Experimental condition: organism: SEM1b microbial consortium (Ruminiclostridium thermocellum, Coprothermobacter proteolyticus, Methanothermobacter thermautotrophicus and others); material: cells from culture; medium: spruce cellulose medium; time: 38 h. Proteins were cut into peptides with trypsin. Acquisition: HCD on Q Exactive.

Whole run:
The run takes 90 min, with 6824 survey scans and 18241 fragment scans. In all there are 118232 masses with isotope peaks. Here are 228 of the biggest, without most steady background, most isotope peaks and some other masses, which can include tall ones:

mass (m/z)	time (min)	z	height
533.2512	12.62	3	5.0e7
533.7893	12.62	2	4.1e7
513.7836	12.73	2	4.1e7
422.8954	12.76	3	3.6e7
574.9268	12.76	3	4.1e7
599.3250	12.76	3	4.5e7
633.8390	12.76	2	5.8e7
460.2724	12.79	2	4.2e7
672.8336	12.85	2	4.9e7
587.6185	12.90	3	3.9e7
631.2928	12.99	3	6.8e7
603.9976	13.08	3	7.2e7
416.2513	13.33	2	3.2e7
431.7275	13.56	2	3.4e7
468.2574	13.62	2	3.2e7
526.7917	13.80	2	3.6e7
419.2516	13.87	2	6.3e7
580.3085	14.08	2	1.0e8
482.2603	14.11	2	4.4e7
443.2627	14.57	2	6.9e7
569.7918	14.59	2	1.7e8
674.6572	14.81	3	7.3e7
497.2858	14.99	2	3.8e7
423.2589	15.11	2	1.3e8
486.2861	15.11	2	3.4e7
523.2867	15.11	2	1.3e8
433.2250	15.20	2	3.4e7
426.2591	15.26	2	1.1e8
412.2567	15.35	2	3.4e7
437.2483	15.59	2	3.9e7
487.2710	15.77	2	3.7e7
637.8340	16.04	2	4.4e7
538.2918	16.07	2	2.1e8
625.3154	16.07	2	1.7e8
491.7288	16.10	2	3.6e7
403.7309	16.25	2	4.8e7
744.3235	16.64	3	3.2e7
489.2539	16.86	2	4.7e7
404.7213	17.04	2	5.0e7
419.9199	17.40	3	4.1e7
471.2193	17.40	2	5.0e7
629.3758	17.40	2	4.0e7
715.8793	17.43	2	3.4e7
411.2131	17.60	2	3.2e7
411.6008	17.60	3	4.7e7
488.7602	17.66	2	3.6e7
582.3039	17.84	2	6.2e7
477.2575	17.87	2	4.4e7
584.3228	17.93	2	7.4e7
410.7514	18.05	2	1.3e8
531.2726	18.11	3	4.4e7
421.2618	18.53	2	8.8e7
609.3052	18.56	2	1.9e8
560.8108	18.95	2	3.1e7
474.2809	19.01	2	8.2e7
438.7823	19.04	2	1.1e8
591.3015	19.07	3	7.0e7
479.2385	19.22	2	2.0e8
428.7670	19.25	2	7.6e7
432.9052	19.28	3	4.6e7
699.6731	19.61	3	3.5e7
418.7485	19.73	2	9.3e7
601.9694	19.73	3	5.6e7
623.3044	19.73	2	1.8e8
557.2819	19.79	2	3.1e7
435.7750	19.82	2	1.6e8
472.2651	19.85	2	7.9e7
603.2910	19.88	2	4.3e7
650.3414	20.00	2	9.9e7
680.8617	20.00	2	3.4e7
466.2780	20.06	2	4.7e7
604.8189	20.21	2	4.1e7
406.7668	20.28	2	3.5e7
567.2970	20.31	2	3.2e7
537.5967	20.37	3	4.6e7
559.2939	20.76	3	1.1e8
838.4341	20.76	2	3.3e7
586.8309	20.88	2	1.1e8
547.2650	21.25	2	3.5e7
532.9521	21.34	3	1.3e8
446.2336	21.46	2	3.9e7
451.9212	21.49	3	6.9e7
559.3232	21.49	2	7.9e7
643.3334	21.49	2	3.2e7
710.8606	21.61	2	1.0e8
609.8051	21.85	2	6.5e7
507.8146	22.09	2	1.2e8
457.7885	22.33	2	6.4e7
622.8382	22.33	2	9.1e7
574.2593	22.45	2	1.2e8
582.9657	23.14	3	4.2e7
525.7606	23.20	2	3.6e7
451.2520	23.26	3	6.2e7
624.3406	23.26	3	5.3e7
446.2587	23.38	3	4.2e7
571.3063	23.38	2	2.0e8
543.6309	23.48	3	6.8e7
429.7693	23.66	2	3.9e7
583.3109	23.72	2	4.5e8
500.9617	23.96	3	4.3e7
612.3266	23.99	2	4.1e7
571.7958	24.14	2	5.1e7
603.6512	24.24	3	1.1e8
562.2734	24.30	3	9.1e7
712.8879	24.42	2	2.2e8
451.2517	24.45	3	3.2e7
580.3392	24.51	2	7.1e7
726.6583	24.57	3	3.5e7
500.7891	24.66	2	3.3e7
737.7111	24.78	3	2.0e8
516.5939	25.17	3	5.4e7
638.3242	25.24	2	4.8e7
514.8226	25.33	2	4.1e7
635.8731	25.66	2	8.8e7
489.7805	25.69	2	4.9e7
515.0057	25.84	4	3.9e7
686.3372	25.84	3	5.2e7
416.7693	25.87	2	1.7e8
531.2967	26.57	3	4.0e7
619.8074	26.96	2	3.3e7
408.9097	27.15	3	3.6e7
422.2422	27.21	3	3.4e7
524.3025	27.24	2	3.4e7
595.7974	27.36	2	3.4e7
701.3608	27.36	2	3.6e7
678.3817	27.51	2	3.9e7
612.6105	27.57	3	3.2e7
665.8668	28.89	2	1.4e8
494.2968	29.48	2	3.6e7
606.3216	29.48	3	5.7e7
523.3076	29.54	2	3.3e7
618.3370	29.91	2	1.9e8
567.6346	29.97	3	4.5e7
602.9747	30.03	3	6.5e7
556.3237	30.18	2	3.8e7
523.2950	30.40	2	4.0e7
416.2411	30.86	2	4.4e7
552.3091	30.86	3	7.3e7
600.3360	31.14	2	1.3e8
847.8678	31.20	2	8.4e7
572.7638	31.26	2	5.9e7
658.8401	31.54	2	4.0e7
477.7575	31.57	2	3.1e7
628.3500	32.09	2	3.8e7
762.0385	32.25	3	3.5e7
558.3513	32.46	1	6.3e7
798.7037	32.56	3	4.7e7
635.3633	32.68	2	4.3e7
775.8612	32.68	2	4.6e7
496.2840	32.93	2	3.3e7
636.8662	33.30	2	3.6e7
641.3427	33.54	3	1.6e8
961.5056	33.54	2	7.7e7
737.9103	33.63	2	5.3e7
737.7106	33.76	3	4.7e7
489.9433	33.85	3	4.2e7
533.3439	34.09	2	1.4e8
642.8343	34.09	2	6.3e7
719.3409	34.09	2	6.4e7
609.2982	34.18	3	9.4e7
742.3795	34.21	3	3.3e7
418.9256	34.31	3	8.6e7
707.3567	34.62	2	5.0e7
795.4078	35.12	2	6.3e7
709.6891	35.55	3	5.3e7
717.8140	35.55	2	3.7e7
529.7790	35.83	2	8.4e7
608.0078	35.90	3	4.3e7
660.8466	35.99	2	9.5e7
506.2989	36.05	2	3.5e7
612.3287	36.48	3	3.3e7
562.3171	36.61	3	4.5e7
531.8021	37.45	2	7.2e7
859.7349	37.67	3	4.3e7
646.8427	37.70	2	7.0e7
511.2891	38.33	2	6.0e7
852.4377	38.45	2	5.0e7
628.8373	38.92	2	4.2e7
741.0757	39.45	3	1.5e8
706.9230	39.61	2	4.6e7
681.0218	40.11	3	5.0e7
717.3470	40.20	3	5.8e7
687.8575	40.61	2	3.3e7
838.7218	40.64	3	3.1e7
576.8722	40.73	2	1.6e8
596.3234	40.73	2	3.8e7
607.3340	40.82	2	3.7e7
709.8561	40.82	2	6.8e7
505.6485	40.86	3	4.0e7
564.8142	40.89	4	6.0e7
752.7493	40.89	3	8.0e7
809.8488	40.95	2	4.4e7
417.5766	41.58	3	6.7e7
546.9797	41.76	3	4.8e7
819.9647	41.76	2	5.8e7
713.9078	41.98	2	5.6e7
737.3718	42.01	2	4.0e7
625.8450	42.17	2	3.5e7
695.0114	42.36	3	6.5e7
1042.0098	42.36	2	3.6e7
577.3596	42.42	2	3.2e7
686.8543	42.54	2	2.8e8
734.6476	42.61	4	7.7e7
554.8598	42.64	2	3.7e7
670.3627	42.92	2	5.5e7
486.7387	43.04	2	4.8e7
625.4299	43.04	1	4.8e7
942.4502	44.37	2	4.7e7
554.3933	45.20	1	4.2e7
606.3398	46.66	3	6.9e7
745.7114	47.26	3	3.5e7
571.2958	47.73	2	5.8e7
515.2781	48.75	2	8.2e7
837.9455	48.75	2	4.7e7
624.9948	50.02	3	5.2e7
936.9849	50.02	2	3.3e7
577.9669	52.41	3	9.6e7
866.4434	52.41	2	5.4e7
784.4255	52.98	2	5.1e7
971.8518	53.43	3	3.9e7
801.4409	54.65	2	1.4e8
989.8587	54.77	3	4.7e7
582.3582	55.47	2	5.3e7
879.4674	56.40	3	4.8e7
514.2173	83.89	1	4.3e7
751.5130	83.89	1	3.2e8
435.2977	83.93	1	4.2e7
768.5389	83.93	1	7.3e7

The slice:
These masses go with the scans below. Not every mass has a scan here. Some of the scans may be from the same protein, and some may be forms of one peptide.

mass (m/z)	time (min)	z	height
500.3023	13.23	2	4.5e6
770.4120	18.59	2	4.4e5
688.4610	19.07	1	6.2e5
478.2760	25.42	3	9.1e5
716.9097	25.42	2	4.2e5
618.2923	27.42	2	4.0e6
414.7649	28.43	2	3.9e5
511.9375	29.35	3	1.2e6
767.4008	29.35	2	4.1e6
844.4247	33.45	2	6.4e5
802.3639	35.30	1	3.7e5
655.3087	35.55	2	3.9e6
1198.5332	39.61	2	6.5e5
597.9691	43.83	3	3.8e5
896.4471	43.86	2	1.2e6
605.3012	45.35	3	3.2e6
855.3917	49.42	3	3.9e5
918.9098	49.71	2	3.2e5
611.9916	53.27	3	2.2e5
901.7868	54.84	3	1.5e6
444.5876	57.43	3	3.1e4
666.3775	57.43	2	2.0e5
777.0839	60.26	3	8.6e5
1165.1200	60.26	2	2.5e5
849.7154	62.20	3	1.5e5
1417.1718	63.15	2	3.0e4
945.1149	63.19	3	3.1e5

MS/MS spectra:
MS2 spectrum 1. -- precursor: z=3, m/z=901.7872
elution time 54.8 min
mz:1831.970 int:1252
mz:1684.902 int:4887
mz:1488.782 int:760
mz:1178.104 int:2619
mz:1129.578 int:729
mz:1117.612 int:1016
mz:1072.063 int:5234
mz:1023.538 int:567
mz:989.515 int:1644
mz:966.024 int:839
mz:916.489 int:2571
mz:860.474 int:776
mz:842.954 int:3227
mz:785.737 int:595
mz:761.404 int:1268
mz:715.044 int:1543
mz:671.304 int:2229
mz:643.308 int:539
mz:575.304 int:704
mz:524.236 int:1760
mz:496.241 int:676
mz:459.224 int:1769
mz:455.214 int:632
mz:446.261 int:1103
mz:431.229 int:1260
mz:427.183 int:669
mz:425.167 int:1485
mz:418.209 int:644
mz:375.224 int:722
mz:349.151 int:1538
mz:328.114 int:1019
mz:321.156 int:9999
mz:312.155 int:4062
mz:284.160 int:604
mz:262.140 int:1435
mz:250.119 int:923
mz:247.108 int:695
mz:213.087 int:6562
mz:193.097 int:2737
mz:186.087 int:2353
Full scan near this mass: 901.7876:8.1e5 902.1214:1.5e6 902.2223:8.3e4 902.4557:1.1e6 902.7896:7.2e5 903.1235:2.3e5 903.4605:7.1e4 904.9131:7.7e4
Likeliest peptide: AGGYPDPDVFPVEELKEVSVEALDK, probability 0.99
Source protein: Aminotransferase, class I (COPRO5265_0556, B5Y814, Coprothermobacter proteolyticus)
Matched peaks: 186.09: b3, 213.09: internal PD, 262.14: y2, 312.16: internal PDV, 321.16: a4, 328.11: internal DPD, 349.15: b4, 375.22: y3, 425.17: internal PDPD, 427.18: internal DPDV, 446.26: y4, 455.21: internal PVEE, 459.22: internal PDVF, 524.24: internal PDPDV, 575.30: y5, 671.30: internal PDPDVF, 761.40: y7, 842.95: y15(2+), 860.47: y8, 916.49: y16(2+), 966.02: y17(2+), 989.52: y9, 1023.54: y18(2+), 1072.06: y19(2+), 1117.61: y10, 1129.58: y20(2+), 1178.10: y21(2+), 1488.78: y13, 1684.90: y15, 1831.97: y16

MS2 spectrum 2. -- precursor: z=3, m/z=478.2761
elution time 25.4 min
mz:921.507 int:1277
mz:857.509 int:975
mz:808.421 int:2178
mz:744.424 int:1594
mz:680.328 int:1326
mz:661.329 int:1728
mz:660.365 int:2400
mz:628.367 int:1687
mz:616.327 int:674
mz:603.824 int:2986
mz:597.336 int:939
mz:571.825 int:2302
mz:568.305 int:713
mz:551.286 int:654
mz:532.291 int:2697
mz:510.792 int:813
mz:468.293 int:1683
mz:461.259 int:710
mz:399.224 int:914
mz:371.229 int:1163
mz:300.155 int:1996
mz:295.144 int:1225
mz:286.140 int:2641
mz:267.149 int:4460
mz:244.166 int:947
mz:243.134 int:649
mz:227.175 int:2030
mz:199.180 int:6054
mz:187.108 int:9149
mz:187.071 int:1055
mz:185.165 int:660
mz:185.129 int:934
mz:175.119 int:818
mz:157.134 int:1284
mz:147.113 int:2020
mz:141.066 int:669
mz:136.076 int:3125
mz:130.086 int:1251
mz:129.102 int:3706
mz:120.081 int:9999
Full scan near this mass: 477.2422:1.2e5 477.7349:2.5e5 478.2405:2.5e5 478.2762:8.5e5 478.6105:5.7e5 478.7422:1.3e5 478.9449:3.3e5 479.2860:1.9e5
Likeliest peptide: ILADVIKETM[+15.9949]GVK, probability 0.99
Source protein: Aminotransferase, class I (COPRO5265_0556, B5Y814, Coprothermobacter proteolyticus)
Matched peaks: 129.10: y1-18, 130.09: y1-17, 147.11: y1, 199.18: a2, 227.18: b2, 286.14: internal ADV, 300.16: internal LAD, 371.23: internal IKE, 399.22: internal LADV, 461.26: y8(2+), 510.79: y9(2+), 551.29: y5, 568.31: y10(2+), 571.83: y11-64(2+), 603.82: y11(2+), 616.33: y6-64, 628.37: y12-64(2+), 660.37: y12(2+), 680.33: y6, 744.42: y7-64, 808.42: y7, 857.51: y8-64, 921.51: y8

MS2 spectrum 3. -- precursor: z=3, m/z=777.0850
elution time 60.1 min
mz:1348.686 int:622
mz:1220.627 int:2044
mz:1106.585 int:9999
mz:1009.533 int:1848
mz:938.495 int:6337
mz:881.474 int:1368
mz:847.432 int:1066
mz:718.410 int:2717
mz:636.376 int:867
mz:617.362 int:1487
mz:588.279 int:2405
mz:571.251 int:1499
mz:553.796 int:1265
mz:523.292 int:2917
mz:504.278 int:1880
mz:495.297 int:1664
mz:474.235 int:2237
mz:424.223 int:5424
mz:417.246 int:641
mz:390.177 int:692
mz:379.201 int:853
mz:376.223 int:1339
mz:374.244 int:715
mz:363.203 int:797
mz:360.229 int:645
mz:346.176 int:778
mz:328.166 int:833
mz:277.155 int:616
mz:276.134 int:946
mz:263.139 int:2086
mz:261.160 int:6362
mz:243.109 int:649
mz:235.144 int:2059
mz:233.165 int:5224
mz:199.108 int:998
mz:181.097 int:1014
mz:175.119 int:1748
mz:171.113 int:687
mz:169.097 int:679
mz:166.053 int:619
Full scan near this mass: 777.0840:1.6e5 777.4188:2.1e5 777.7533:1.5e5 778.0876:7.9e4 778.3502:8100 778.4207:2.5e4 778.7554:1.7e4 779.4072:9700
Likeliest peptide: FLYVIPTFQNPAGYTLSLER, probability 0.99
Source protein: Aminotransferase, class I (COPRO5265_0556, B5Y814, Coprothermobacter proteolyticus)
Matched peaks: 169.10: internal PA, 171.11: internal PT-28, 175.12: y1, 181.10: internal PT-18, 199.11: internal PT, 233.17: a2, 235.14: internal YV-28, 243.11: internal QN, 261.16: b2, 263.14: internal YV, 276.13: internal FQ, 277.16: internal LY, 328.17: internal PTF-18, 346.18: internal PTF, 376.22: internal LYV, 390.18: internal FQN, 417.25: y3, 424.22: b3, 474.24: internal PTFQ, 495.30: a4, 504.28: y4, 523.29: b4, 553.80: y10(2+), 588.28: internal PTFQN, 617.36: y5, 636.38: b5, 718.41: y6, 847.43: y15(2+), 881.47: y7, 938.50: y8, 1009.53: y9, 1106.59: y10, 1220.63: y11, 1348.69: y12

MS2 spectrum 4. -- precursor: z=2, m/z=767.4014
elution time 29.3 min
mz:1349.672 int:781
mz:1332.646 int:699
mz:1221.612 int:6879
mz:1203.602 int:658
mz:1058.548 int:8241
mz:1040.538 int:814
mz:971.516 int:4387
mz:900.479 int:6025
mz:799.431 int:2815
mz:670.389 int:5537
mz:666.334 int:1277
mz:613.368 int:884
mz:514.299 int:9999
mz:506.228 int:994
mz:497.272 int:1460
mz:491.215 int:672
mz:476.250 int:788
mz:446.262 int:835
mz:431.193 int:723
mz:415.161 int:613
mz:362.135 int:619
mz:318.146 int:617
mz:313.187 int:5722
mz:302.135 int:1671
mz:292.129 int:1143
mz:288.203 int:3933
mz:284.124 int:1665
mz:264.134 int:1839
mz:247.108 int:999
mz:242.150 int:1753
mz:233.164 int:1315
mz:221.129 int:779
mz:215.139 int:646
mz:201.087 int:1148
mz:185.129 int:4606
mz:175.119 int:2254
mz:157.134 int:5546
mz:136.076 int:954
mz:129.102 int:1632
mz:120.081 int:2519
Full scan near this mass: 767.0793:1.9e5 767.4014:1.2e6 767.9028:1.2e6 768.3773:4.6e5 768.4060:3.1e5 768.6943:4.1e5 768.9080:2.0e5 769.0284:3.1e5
Likeliest peptide: ALQYSATEGVPELR, probability 0.99
Source protein: Aminotransferase, class I (COPRO5265_0556, B5Y814, Coprothermobacter proteolyticus)
Matched peaks: 136.08: imm(Y), 157.13: a2, 175.12: y1, 185.13: b2, 242.15: internal LQ, 264.13: internal QY-28, 284.12: internal ATE-18, 288.20: y2, 292.13: internal QY, 302.14: internal ATE, 313.19: b3, 476.25: b4, 497.27: y4-17, 514.30: y4, 613.37: y5, 666.33: y12-18(2+), 670.39: y6, 799.43: y7, 900.48: y8, 971.52: y9, 1040.54: y10-18, 1058.55: y10, 1203.60: y11-18, 1221.61: y11, 1332.65: y12-17, 1349.67: y12

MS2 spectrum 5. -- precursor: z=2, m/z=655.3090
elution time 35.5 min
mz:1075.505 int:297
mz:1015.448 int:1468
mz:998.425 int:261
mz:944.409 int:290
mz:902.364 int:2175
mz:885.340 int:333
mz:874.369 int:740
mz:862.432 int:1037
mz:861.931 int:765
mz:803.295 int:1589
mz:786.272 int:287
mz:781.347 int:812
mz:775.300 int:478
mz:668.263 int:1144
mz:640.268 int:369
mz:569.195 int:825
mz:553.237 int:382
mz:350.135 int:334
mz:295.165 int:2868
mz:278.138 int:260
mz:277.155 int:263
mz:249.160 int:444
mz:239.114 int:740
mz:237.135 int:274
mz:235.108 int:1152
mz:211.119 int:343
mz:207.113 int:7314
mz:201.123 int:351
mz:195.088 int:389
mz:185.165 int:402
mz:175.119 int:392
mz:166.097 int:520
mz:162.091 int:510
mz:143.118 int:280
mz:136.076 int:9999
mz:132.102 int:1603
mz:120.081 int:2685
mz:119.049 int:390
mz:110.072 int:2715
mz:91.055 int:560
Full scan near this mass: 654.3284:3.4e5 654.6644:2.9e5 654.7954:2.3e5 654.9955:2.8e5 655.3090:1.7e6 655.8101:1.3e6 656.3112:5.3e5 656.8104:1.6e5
Likeliest peptide: SFDNSDHVIYL, probability 0.99
Source protein: Aminotransferase, class I (COPRO5265_0556, B5Y814, Coprothermobacter proteolyticus)
Matched peaks: 110.07: imm(H), 120.08: imm(F), 132.10: y1, 136.08: imm(Y), 207.11: a2, 235.11: b2, 237.14: internal HV, 277.16: y2-18, 295.17: y2, 350.14: b3, 775.30: a7, 786.27: b7-17, 803.30: b7, 874.37: a8, 885.34: b8-17, 902.36: b8, 998.43: b9-17, 1015.45: b9, 1075.51: y9

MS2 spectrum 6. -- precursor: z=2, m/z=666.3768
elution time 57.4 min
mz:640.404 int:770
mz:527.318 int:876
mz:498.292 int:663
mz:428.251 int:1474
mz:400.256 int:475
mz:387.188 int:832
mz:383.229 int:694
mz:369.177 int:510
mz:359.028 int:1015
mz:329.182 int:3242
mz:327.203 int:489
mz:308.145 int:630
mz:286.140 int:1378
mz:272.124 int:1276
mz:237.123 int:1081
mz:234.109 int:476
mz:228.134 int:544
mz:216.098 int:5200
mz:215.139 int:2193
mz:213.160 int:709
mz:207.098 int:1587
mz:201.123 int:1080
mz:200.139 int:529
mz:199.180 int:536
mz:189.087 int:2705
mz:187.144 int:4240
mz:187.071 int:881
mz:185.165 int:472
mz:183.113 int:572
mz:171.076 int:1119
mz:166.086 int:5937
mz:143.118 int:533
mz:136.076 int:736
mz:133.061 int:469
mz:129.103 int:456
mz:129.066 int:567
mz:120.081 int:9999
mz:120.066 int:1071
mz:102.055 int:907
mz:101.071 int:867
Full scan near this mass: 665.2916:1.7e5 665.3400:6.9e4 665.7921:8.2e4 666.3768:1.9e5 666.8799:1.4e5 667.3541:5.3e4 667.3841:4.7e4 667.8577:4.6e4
Likeliest peptide: TNLVVLVGEVTST, probability 0.99
Source protein: S-adenosylmethionine synthase (metK, B5Y952, Coprothermobacter proteolyticus)
Matched peaks: 102.06: y1-18, 120.07: y1, 189.09: y2-18, 207.10: y2, 216.10: b2, 286.14: internal VGE, 308.15: y3, 327.20: internal NLV, 329.18: b3, 387.19: internal GEVT, 400.26: a4, 428.25: b4, 527.32: b5, 640.40: b6

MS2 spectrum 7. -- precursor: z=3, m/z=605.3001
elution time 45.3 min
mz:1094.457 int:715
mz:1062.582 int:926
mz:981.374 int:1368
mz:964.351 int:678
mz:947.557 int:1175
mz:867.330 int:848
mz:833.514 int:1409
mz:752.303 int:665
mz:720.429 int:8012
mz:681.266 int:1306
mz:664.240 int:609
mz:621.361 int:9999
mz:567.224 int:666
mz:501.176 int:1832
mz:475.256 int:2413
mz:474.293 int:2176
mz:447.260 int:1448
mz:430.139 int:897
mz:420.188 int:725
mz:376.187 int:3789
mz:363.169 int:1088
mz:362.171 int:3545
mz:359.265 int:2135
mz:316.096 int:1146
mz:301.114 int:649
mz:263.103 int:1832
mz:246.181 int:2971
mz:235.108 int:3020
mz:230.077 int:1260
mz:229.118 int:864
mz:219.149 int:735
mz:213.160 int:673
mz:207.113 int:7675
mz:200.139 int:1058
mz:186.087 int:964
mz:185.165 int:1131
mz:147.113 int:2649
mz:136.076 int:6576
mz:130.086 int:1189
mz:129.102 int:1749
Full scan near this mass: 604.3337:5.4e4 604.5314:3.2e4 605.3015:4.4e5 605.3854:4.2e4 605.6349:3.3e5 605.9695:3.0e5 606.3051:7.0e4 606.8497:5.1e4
Likeliest peptide: no confident match

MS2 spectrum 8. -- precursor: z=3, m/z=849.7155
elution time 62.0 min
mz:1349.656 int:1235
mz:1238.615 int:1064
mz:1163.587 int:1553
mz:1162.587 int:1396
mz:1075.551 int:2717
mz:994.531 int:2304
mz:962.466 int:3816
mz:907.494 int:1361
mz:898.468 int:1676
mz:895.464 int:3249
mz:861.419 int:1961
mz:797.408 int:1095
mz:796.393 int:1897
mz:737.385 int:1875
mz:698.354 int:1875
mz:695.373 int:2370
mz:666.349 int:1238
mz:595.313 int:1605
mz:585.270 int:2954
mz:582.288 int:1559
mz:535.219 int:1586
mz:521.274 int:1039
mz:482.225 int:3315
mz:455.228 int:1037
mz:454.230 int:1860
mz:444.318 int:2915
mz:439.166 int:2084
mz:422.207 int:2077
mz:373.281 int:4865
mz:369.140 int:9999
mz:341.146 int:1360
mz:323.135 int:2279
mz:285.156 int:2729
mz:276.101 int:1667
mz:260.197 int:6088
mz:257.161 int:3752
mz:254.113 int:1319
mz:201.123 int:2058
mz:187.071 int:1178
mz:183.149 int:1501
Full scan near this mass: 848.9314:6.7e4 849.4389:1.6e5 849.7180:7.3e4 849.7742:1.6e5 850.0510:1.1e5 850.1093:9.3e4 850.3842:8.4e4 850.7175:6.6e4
Likeliest peptide: [-17.0265]-QAADLC[+57.0215]TGAYM[+15.9949]QYITYLYM[+15.9949]QK, probability 0.99
Source protein: Aminotransferase, class I (COPRO5265_0556, B5Y814, Coprothermobacter proteolyticus)
Matched peaks: 254.11: b3, 257.16: y2-18, 341.15: a4, 369.14: b4, 422.21: y3, 439.17: internal YM[+15.9949]Q, 454.23: a5, 482.23: b5, 521.27: y4-64, 585.27: y4, 698.35: y5, 861.42: y6, 898.47: y7-64, 962.47: y7, 1075.55: y8, 1238.62: y9, 1349.66: y10-17

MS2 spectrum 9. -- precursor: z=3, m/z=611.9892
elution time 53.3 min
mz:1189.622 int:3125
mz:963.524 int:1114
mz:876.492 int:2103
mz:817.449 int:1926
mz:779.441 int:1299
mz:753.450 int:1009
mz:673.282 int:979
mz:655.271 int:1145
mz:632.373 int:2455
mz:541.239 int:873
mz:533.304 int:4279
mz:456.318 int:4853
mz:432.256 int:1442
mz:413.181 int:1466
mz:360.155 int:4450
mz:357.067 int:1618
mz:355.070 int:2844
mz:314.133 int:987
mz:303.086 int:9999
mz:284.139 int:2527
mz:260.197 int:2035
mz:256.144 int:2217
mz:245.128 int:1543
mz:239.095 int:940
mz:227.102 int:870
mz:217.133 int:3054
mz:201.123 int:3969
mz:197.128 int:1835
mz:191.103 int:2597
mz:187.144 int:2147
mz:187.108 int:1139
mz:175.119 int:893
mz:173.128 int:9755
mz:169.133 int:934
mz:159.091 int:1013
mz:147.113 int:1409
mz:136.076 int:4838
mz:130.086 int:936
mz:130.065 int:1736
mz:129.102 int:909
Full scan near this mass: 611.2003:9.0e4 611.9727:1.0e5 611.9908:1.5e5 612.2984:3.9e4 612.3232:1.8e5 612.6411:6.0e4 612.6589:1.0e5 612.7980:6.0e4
Likeliest peptide: SIYPWEQLDM[+15.9949]VPVLK, probability 0.90
Source protein: S-adenosylmethionine synthase (metK, B5Y952, Coprothermobacter proteolyticus)
Matched peaks: 129.10: y1-18, 130.09: y1-17, 136.08: imm(Y), 147.11: y1, 159.09: imm(W), 173.13: a2, 201.12: b2, 260.20: y2, 413.18: internal PWE, 456.32: y4, 541.24: internal PWEQ, 753.45: y7-64, 817.45: y7

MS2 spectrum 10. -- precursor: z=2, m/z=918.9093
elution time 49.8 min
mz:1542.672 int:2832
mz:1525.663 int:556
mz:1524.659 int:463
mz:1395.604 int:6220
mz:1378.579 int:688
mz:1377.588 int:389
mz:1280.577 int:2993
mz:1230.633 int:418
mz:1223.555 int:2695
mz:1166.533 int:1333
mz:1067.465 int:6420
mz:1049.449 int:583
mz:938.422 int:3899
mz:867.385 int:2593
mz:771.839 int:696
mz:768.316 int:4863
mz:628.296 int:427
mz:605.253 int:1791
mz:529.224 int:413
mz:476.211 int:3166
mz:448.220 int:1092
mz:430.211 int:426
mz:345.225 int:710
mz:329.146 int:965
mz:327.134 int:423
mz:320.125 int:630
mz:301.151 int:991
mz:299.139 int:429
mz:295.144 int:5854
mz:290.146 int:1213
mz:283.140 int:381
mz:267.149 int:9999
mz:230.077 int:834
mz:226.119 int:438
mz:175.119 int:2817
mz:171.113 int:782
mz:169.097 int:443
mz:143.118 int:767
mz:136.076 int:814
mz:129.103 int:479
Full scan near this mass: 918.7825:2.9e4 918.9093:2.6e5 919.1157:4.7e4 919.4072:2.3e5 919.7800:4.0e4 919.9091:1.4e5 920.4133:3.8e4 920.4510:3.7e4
Likeliest peptide: unassigned

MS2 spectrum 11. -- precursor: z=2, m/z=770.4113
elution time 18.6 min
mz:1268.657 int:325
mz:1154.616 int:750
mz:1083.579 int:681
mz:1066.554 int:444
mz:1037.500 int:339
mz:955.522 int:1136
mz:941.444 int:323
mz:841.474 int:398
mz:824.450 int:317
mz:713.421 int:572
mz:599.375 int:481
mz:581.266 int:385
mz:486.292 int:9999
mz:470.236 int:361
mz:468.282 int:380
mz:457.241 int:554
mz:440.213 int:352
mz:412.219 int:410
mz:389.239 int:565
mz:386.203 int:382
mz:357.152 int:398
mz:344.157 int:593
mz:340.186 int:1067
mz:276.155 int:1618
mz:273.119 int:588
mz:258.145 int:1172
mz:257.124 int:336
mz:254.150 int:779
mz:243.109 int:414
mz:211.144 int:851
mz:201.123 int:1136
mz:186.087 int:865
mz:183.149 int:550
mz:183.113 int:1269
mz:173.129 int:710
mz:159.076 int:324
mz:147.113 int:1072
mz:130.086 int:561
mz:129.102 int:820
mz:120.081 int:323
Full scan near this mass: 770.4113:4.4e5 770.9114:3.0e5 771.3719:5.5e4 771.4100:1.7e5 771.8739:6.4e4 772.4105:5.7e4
Likeliest peptide: LSANAQNQNIPLEK, probability 0.99
Source protein: DUF438 domain-containing protein (Cthe_1509, A3DFK8, Acetivibrio thermocellus)
Matched peaks: 129.10: y1-18, 130.09: y1-17, 147.11: y1, 159.08: internal SA, 173.13: a2, 183.11: b2-18, 183.15: internal IP-28, 186.09: internal AN, 201.12: b2, 211.14: internal IP, 243.11: internal QN, 254.15: b3-18, 257.12: internal ANA, 258.15: y2-18, 273.12: internal SAN, 276.16: y2, 340.19: internal PLE, 344.16: internal SANA, 357.15: internal NQN, 386.20: b4, 389.24: y3, 440.21: b5-17, 457.24: b5, 468.28: y4-18, 470.24: internal NQNI, 486.29: y4, 599.38: y5, 713.42: y6, 824.45: y7-17, 841.47: y7, 941.44: b9, 955.52: y8, 1037.50: b10-17, 1066.55: y9-17, 1083.58: y9, 1154.62: y10, 1268.66: y11

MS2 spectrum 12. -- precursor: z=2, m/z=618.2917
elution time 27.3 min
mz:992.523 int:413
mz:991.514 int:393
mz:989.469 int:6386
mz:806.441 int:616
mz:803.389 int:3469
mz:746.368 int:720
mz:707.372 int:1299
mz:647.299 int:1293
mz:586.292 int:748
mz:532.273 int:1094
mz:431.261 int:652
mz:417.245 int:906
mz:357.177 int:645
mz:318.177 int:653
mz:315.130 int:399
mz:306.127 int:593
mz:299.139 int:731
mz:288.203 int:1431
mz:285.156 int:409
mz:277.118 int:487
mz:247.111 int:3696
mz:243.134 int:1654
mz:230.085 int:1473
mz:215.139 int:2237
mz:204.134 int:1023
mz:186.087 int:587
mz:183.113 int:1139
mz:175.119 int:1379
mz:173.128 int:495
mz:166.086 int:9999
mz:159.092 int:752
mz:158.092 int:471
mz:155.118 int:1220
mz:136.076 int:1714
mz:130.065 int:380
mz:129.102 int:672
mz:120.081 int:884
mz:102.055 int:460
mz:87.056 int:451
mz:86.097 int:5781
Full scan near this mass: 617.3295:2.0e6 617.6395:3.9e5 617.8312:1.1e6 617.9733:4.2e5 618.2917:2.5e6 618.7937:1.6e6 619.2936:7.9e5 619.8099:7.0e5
Likeliest peptide: VM[+15.9949]WGVDDEIR, probability 0.99
Source protein: DUF438 domain-containing protein (Cthe_1509, A3DFK8, Acetivibrio thermocellus)
Matched peaks: 86.10: imm(L/I), 102.06: imm(E), 158.09: y1-17, 159.09: imm(W), 175.12: y1, 183.11: b2-64, 215.14: internal EI-28, 243.13: internal EI, 247.11: b2, 288.20: y2, 417.25: y3, 532.27: y4, 586.29: p-64(2+), 647.30: y5, 746.37: y6, 803.39: y7, 989.47: y8

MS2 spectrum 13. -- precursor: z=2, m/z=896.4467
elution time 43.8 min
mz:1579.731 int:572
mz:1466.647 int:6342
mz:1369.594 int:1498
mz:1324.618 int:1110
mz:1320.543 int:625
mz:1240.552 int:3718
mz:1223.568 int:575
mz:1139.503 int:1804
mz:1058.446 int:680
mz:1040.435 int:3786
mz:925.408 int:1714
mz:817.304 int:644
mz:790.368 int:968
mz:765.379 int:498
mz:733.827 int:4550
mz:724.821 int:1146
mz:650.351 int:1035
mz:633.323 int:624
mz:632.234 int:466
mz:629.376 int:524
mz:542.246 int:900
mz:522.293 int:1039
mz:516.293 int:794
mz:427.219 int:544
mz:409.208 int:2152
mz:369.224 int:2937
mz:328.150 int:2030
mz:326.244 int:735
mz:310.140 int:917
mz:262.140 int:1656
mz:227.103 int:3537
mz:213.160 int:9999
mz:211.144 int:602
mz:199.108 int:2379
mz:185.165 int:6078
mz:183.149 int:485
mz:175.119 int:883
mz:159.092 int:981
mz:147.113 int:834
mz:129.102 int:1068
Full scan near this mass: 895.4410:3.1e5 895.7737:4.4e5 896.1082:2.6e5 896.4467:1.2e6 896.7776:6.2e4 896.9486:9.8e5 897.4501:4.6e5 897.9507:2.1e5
Likeliest peptide: LVLPETVDC[+57.0215]DQLFDK, probability 0.99
Source protein: Aminotransferase, class I (COPRO5265_0556, B5Y814, Coprothermobacter proteolyticus)
Matched peaks: 129.10: y1-18, 147.11: y1, 183.15: internal LP-28, 185.17: a2, 199.11: internal PE-28, 211.14: internal LP, 213.16: b2, 227.10: internal PE, 262.14: y2, 310.14: internal PET-18, 326.24: b3, 328.15: internal PET, 409.21: y3, 427.22: internal PETV, 522.29: y4, 542.25: internal PETVD, 633.32: y5-17, 650.35: y5, 724.82: y12-18(2+), 733.83: y12(2+), 765.38: y6, 790.37: y13(2+), 925.41: y7, 1040.44: y8, 1139.50: y9, 1240.55: y10, 1369.59: y11, 1466.65: y12, 1579.73: y13

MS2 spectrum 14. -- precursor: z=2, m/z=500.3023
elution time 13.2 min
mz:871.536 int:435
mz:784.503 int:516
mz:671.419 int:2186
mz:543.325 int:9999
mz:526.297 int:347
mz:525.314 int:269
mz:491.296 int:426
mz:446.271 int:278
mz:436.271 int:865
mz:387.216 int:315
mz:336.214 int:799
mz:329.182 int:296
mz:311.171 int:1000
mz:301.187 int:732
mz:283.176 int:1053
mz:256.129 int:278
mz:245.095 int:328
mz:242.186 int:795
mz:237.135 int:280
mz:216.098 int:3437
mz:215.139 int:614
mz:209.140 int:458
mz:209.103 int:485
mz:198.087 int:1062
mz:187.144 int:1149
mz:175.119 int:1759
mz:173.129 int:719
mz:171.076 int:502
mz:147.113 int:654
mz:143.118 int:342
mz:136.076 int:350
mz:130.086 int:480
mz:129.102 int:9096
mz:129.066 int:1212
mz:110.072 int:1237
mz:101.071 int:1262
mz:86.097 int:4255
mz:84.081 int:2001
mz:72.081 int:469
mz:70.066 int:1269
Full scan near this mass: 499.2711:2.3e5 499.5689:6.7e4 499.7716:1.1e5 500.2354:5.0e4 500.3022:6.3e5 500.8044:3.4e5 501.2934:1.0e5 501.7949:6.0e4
Likeliest peptide: GASLKPSAIR, probability 0.99
Source protein: Aminotransferase, class I (COPRO5265_0556, B5Y814, Coprothermobacter proteolyticus)
Matched peaks: 70.07: imm(P), 84.08: imm(K-17), 86.10: imm(L/I), 101.07: a2, 129.07: b2, 175.12: y1, 198.09: b3-18, 216.10: b3, 242.19: internal LK, 256.13: internal PSA, 301.19: a4, 311.17: b4-18, 329.18: b4, 336.21: y6(2+), 436.27: y8(2+), 446.27: y4, 491.30: p-18(2+), 525.31: y5-18, 526.30: y5-17, 543.33: y5, 671.42: y6, 784.50: y7, 871.54: y8

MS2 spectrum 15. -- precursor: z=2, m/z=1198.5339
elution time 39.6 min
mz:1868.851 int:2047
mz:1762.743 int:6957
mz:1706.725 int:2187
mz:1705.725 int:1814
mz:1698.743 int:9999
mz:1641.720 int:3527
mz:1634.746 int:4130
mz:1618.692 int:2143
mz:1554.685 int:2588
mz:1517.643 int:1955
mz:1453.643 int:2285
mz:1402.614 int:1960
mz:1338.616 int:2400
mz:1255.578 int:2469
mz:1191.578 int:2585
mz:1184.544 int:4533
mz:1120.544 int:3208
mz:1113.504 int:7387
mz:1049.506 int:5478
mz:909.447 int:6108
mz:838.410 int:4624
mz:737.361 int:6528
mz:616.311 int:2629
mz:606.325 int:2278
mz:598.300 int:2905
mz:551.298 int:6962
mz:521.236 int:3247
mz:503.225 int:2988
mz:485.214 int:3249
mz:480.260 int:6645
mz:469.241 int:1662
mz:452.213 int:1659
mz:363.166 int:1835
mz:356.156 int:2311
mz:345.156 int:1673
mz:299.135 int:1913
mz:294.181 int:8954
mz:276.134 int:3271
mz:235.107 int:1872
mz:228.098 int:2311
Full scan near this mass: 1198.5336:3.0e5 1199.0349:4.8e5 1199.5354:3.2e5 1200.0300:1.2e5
Likeliest peptide: not identified

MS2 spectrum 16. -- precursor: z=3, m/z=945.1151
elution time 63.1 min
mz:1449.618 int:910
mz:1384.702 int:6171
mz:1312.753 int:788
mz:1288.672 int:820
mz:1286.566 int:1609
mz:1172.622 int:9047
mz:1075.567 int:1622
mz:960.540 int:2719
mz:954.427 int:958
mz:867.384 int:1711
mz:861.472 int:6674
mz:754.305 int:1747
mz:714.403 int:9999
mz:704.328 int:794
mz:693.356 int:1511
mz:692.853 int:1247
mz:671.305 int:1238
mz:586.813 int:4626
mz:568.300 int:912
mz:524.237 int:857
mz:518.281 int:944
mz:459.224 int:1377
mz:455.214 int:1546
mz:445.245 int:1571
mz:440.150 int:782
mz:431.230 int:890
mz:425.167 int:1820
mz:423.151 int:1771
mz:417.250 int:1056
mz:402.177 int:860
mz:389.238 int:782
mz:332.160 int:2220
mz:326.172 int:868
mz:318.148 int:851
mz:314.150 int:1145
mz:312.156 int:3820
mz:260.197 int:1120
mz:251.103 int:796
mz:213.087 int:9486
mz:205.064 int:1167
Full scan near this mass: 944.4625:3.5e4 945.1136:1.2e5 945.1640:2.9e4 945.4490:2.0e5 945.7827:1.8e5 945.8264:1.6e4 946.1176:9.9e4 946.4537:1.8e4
Likeliest peptide: YSGDPSFISFAGGYPDPDVFPVEELK, probability 0.99
Source protein: Aminotransferase, class I (COPRO5265_0556, B5Y814, Coprothermobacter proteolyticus)
Matched peaks: 213.09: internal DP, 251.10: b2, 260.20: y2, 312.16: internal PDV, 314.15: internal PSF-18, 326.17: internal PVE, 332.16: internal PSF, 389.24: y3, 423.15: b4, 425.17: internal PDPD, 445.25: internal PSFI, 455.21: internal PVEE, 459.22: internal PDVF, 518.28: y4, 524.24: internal PDPDV, 568.30: internal PVEEL, 586.81: y10(2+), 671.31: internal PDPDVF, 692.85: y12(2+), 693.36: y12(2+)+i, 714.40: y6, 754.31: b7, 861.47: y7, 867.38: b8, 954.43: b9, 960.54: y8, 1075.57: y9, 1172.62: y10, 1286.57: b13, 1384.70: y12

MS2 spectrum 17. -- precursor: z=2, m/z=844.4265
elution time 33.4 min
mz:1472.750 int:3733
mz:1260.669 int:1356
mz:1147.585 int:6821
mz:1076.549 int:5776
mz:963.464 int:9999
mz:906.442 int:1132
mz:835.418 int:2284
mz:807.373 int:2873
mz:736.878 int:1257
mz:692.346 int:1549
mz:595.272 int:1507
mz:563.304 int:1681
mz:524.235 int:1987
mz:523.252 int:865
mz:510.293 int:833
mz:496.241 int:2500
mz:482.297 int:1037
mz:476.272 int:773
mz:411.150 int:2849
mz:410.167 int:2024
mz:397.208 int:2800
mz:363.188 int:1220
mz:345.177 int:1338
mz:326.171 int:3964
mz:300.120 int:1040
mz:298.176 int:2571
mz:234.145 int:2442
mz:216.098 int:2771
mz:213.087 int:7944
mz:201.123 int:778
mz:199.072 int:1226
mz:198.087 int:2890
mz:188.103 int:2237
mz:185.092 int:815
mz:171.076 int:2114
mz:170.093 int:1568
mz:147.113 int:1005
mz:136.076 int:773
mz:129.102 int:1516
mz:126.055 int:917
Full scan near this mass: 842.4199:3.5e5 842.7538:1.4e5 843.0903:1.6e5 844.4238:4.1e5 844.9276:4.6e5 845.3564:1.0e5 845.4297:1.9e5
Likeliest peptide: QSPDIALGVDESLESK, probability 0.99
Source protein: S-adenosylmethionine synthase (metK, B5Y952, Coprothermobacter proteolyticus)
Matched peaks: 129.10: y1-18, 147.11: y1, 185.09: internal SP, 188.10: a2, 198.09: b2-18, 199.07: b2-17, 201.12: internal SL, 213.09: internal PD, 216.10: b2, 234.15: y2, 300.12: internal SPD, 326.17: internal PDI, 345.18: y3-18, 363.19: y3, 397.21: internal PDIA, 410.17: b4-18, 411.15: b4-17, 476.27: y4, 510.29: internal PDIAL, 523.25: b5-18, 524.24: b5-17, 563.30: y5, 595.27: b6-17, 692.35: y6, 736.88: y14(2+), 807.37: y7, 835.42: p-18(2+), 906.44: y8, 963.46: y9, 1076.55: y10, 1147.59: y11, 1260.67: y12, 1472.75: y14

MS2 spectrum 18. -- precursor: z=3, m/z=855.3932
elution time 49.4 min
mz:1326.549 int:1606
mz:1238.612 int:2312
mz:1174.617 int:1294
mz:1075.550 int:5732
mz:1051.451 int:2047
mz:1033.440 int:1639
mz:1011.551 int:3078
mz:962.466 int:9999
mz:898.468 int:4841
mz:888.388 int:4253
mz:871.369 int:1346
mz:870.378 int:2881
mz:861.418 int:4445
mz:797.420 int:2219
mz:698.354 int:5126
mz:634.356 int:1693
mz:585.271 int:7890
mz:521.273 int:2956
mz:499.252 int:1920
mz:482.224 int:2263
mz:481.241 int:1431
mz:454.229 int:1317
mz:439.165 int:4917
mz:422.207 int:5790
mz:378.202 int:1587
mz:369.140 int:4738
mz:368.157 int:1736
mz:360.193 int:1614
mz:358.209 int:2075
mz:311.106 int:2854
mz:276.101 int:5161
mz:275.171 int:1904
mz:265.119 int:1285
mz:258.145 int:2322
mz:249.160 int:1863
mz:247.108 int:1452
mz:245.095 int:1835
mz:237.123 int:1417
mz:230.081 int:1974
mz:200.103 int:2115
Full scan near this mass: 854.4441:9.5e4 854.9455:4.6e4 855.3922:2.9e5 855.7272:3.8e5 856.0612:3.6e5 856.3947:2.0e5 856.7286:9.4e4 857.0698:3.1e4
Compared with scan 8, the neutral mass is about 17.03 Da heavier. The peaks in common include that scan's y3, y4, y5, y6, y7, y8 and y9. Shifted by that mass: that scan's b5 to 499.25.
Likeliest peptide: QAADLC[+57.0215]TGAYM[+15.9949]QYITYLYM[+15.9949]QK, probability 0.99
Source protein: Aminotransferase, class I (COPRO5265_0556, B5Y814, Coprothermobacter proteolyticus)
Matched peaks: 200.10: b2, 237.12: internal TY-28, 247.11: internal TY-18, 258.15: y2-17, 265.12: internal TY, 275.17: y2, 276.10: internal M[+15.9949]Q, 311.11: internal YM[+15.9949], 358.21: y3-64, 360.19: internal YIT-18, 368.16: b4-18, 369.14: b4-17, 378.20: internal YIT, 422.21: y3, 439.17: internal YM[+15.9949]Q, 481.24: b5-18, 482.22: b5-17, 499.25: b5, 521.27: y4-64, 585.27: y4, 634.36: y5-64, 698.35: y5, 797.42: y6-64, 861.42: y6, 870.38: b9-18, 871.37: b9-17, 888.39: b9, 898.47: y7-64, 962.47: y7, 1011.55: y8-64, 1051.45: b10, 1075.55: y8, 1174.62: y9-64, 1238.61: y9, 1326.55: b12

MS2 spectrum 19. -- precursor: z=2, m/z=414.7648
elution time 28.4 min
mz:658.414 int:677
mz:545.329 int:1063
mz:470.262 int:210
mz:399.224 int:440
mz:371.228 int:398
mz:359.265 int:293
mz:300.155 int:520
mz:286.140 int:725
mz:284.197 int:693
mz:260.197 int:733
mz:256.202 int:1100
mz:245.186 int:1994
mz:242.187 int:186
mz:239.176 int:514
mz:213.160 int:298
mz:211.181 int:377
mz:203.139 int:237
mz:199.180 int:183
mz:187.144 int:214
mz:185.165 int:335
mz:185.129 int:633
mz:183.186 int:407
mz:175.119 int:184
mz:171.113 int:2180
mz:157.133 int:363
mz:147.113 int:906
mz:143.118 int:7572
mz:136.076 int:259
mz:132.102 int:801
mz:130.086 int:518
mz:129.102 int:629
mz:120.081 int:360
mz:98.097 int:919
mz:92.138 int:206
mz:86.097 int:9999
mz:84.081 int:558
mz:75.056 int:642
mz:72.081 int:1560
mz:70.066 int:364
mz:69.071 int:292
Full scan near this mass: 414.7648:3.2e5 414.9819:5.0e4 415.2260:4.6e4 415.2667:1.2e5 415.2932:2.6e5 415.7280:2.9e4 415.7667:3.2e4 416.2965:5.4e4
Likeliest peptide: [+57.0215]-ILADVIK, probability 0.90
Source protein: Aminotransferase, class I (COPRO5265_0556, B5Y814, Coprothermobacter proteolyticus)
Matched peaks: 72.08: imm(V), 84.08: imm(K-17), 86.10: imm(L/I), 129.10: y1-18, 130.09: y1-17, 143.12: a1, 147.11: y1, 157.13: internal LA-28, 171.11: b1, 185.13: internal LA, 185.17: internal VI-28, 213.16: internal VI, 242.19: y2-18, 256.20: a2, 260.20: y2, 284.20: b2, 286.14: internal ADV, 300.16: internal LAD, 359.27: y3, 399.22: internal LADV, 470.26: b4, 545.33: y5, 658.41: y6

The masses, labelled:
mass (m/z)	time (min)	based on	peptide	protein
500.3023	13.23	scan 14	GASLKPSAIR	Aminotransferase, class I (B5Y814)
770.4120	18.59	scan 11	LSANAQNQNIPLEK	DUF438 domain-containing protein (A3DFK8)
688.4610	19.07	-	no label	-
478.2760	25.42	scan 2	ILADVIKETM[+15.9949]GVK	Aminotransferase, class I (B5Y814)
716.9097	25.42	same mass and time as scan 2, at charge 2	ILADVIKETM[+15.9949]GVK	Aminotransferase, class I (B5Y814)
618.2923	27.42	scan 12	VM[+15.9949]WGVDDEIR	DUF438 domain-containing protein (A3DFK8)
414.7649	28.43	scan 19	[+57.0215]-ILADVIK	Aminotransferase, class I (B5Y814)
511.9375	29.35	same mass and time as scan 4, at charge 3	ALQYSATEGVPELR	Aminotransferase, class I (B5Y814)
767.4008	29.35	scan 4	ALQYSATEGVPELR	Aminotransferase, class I (B5Y814)
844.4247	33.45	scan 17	QSPDIALGVDESLESK	metK
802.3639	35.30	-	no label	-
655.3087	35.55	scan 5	SFDNSDHVIYL	Aminotransferase, class I (B5Y814)
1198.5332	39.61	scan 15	no label	-
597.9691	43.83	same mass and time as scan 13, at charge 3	LVLPETVDC[+57.0215]DQLFDK	Aminotransferase, class I (B5Y814)
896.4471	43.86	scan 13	LVLPETVDC[+57.0215]DQLFDK	Aminotransferase, class I (B5Y814)
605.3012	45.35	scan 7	no label	-
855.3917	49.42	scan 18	QAADLC[+57.0215]TGAYM[+15.9949]QYITYLYM[+15.9949]QK	Aminotransferase, class I (B5Y814)
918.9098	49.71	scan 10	no label	-
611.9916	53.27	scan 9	SIYPWEQLDM[+15.9949]VPVLK	metK
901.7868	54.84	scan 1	AGGYPDPDVFPVEELKEVSVEALDK	Aminotransferase, class I (B5Y814)
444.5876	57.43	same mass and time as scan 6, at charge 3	TNLVVLVGEVTST	metK
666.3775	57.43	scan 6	TNLVVLVGEVTST	metK
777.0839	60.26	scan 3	FLYVIPTFQNPAGYTLSLER	Aminotransferase, class I (B5Y814)
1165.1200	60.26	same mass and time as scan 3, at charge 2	FLYVIPTFQNPAGYTLSLER	Aminotransferase, class I (B5Y814)
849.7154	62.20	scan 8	[-17.0265]-QAADLC[+57.0215]TGAYM[+15.9949]QYITYLYM[+15.9949]QK	Aminotransferase, class I (B5Y814)
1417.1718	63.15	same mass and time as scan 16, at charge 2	YSGDPSFISFAGGYPDPDVFPVEELK	Aminotransferase, class I (B5Y814)
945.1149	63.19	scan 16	YSGDPSFISFAGGYPDPDVFPVEELK	Aminotransferase, class I (B5Y814)

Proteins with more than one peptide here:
- Scans 1, 2, 3, 4, 5, 8, 13, 14, 16, 18 and 19: 10 peptides of Aminotransferase, class I (COPRO5265_0556, B5Y814, Coprothermobacter proteolyticus). These scans cover residues 11-20, 25-59, 64-77, 174-193, 229-239, 270-290, 338-352 and 394-406 of its 406 residues.
- Scans 6, 9 and 17: 3 peptides of S-adenosylmethionine synthase (metK, B5Y952, Coprothermobacter proteolyticus). These scans cover residues 50-62, 101-116 and 378-392 of its 403 residues.
- Scans 11 and 12: 2 peptides of DUF438 domain-containing protein (Cthe_1509, A3DFK8, Acetivibrio thermocellus). These scans cover residues 169-178 and 188-201 of its 411 residues.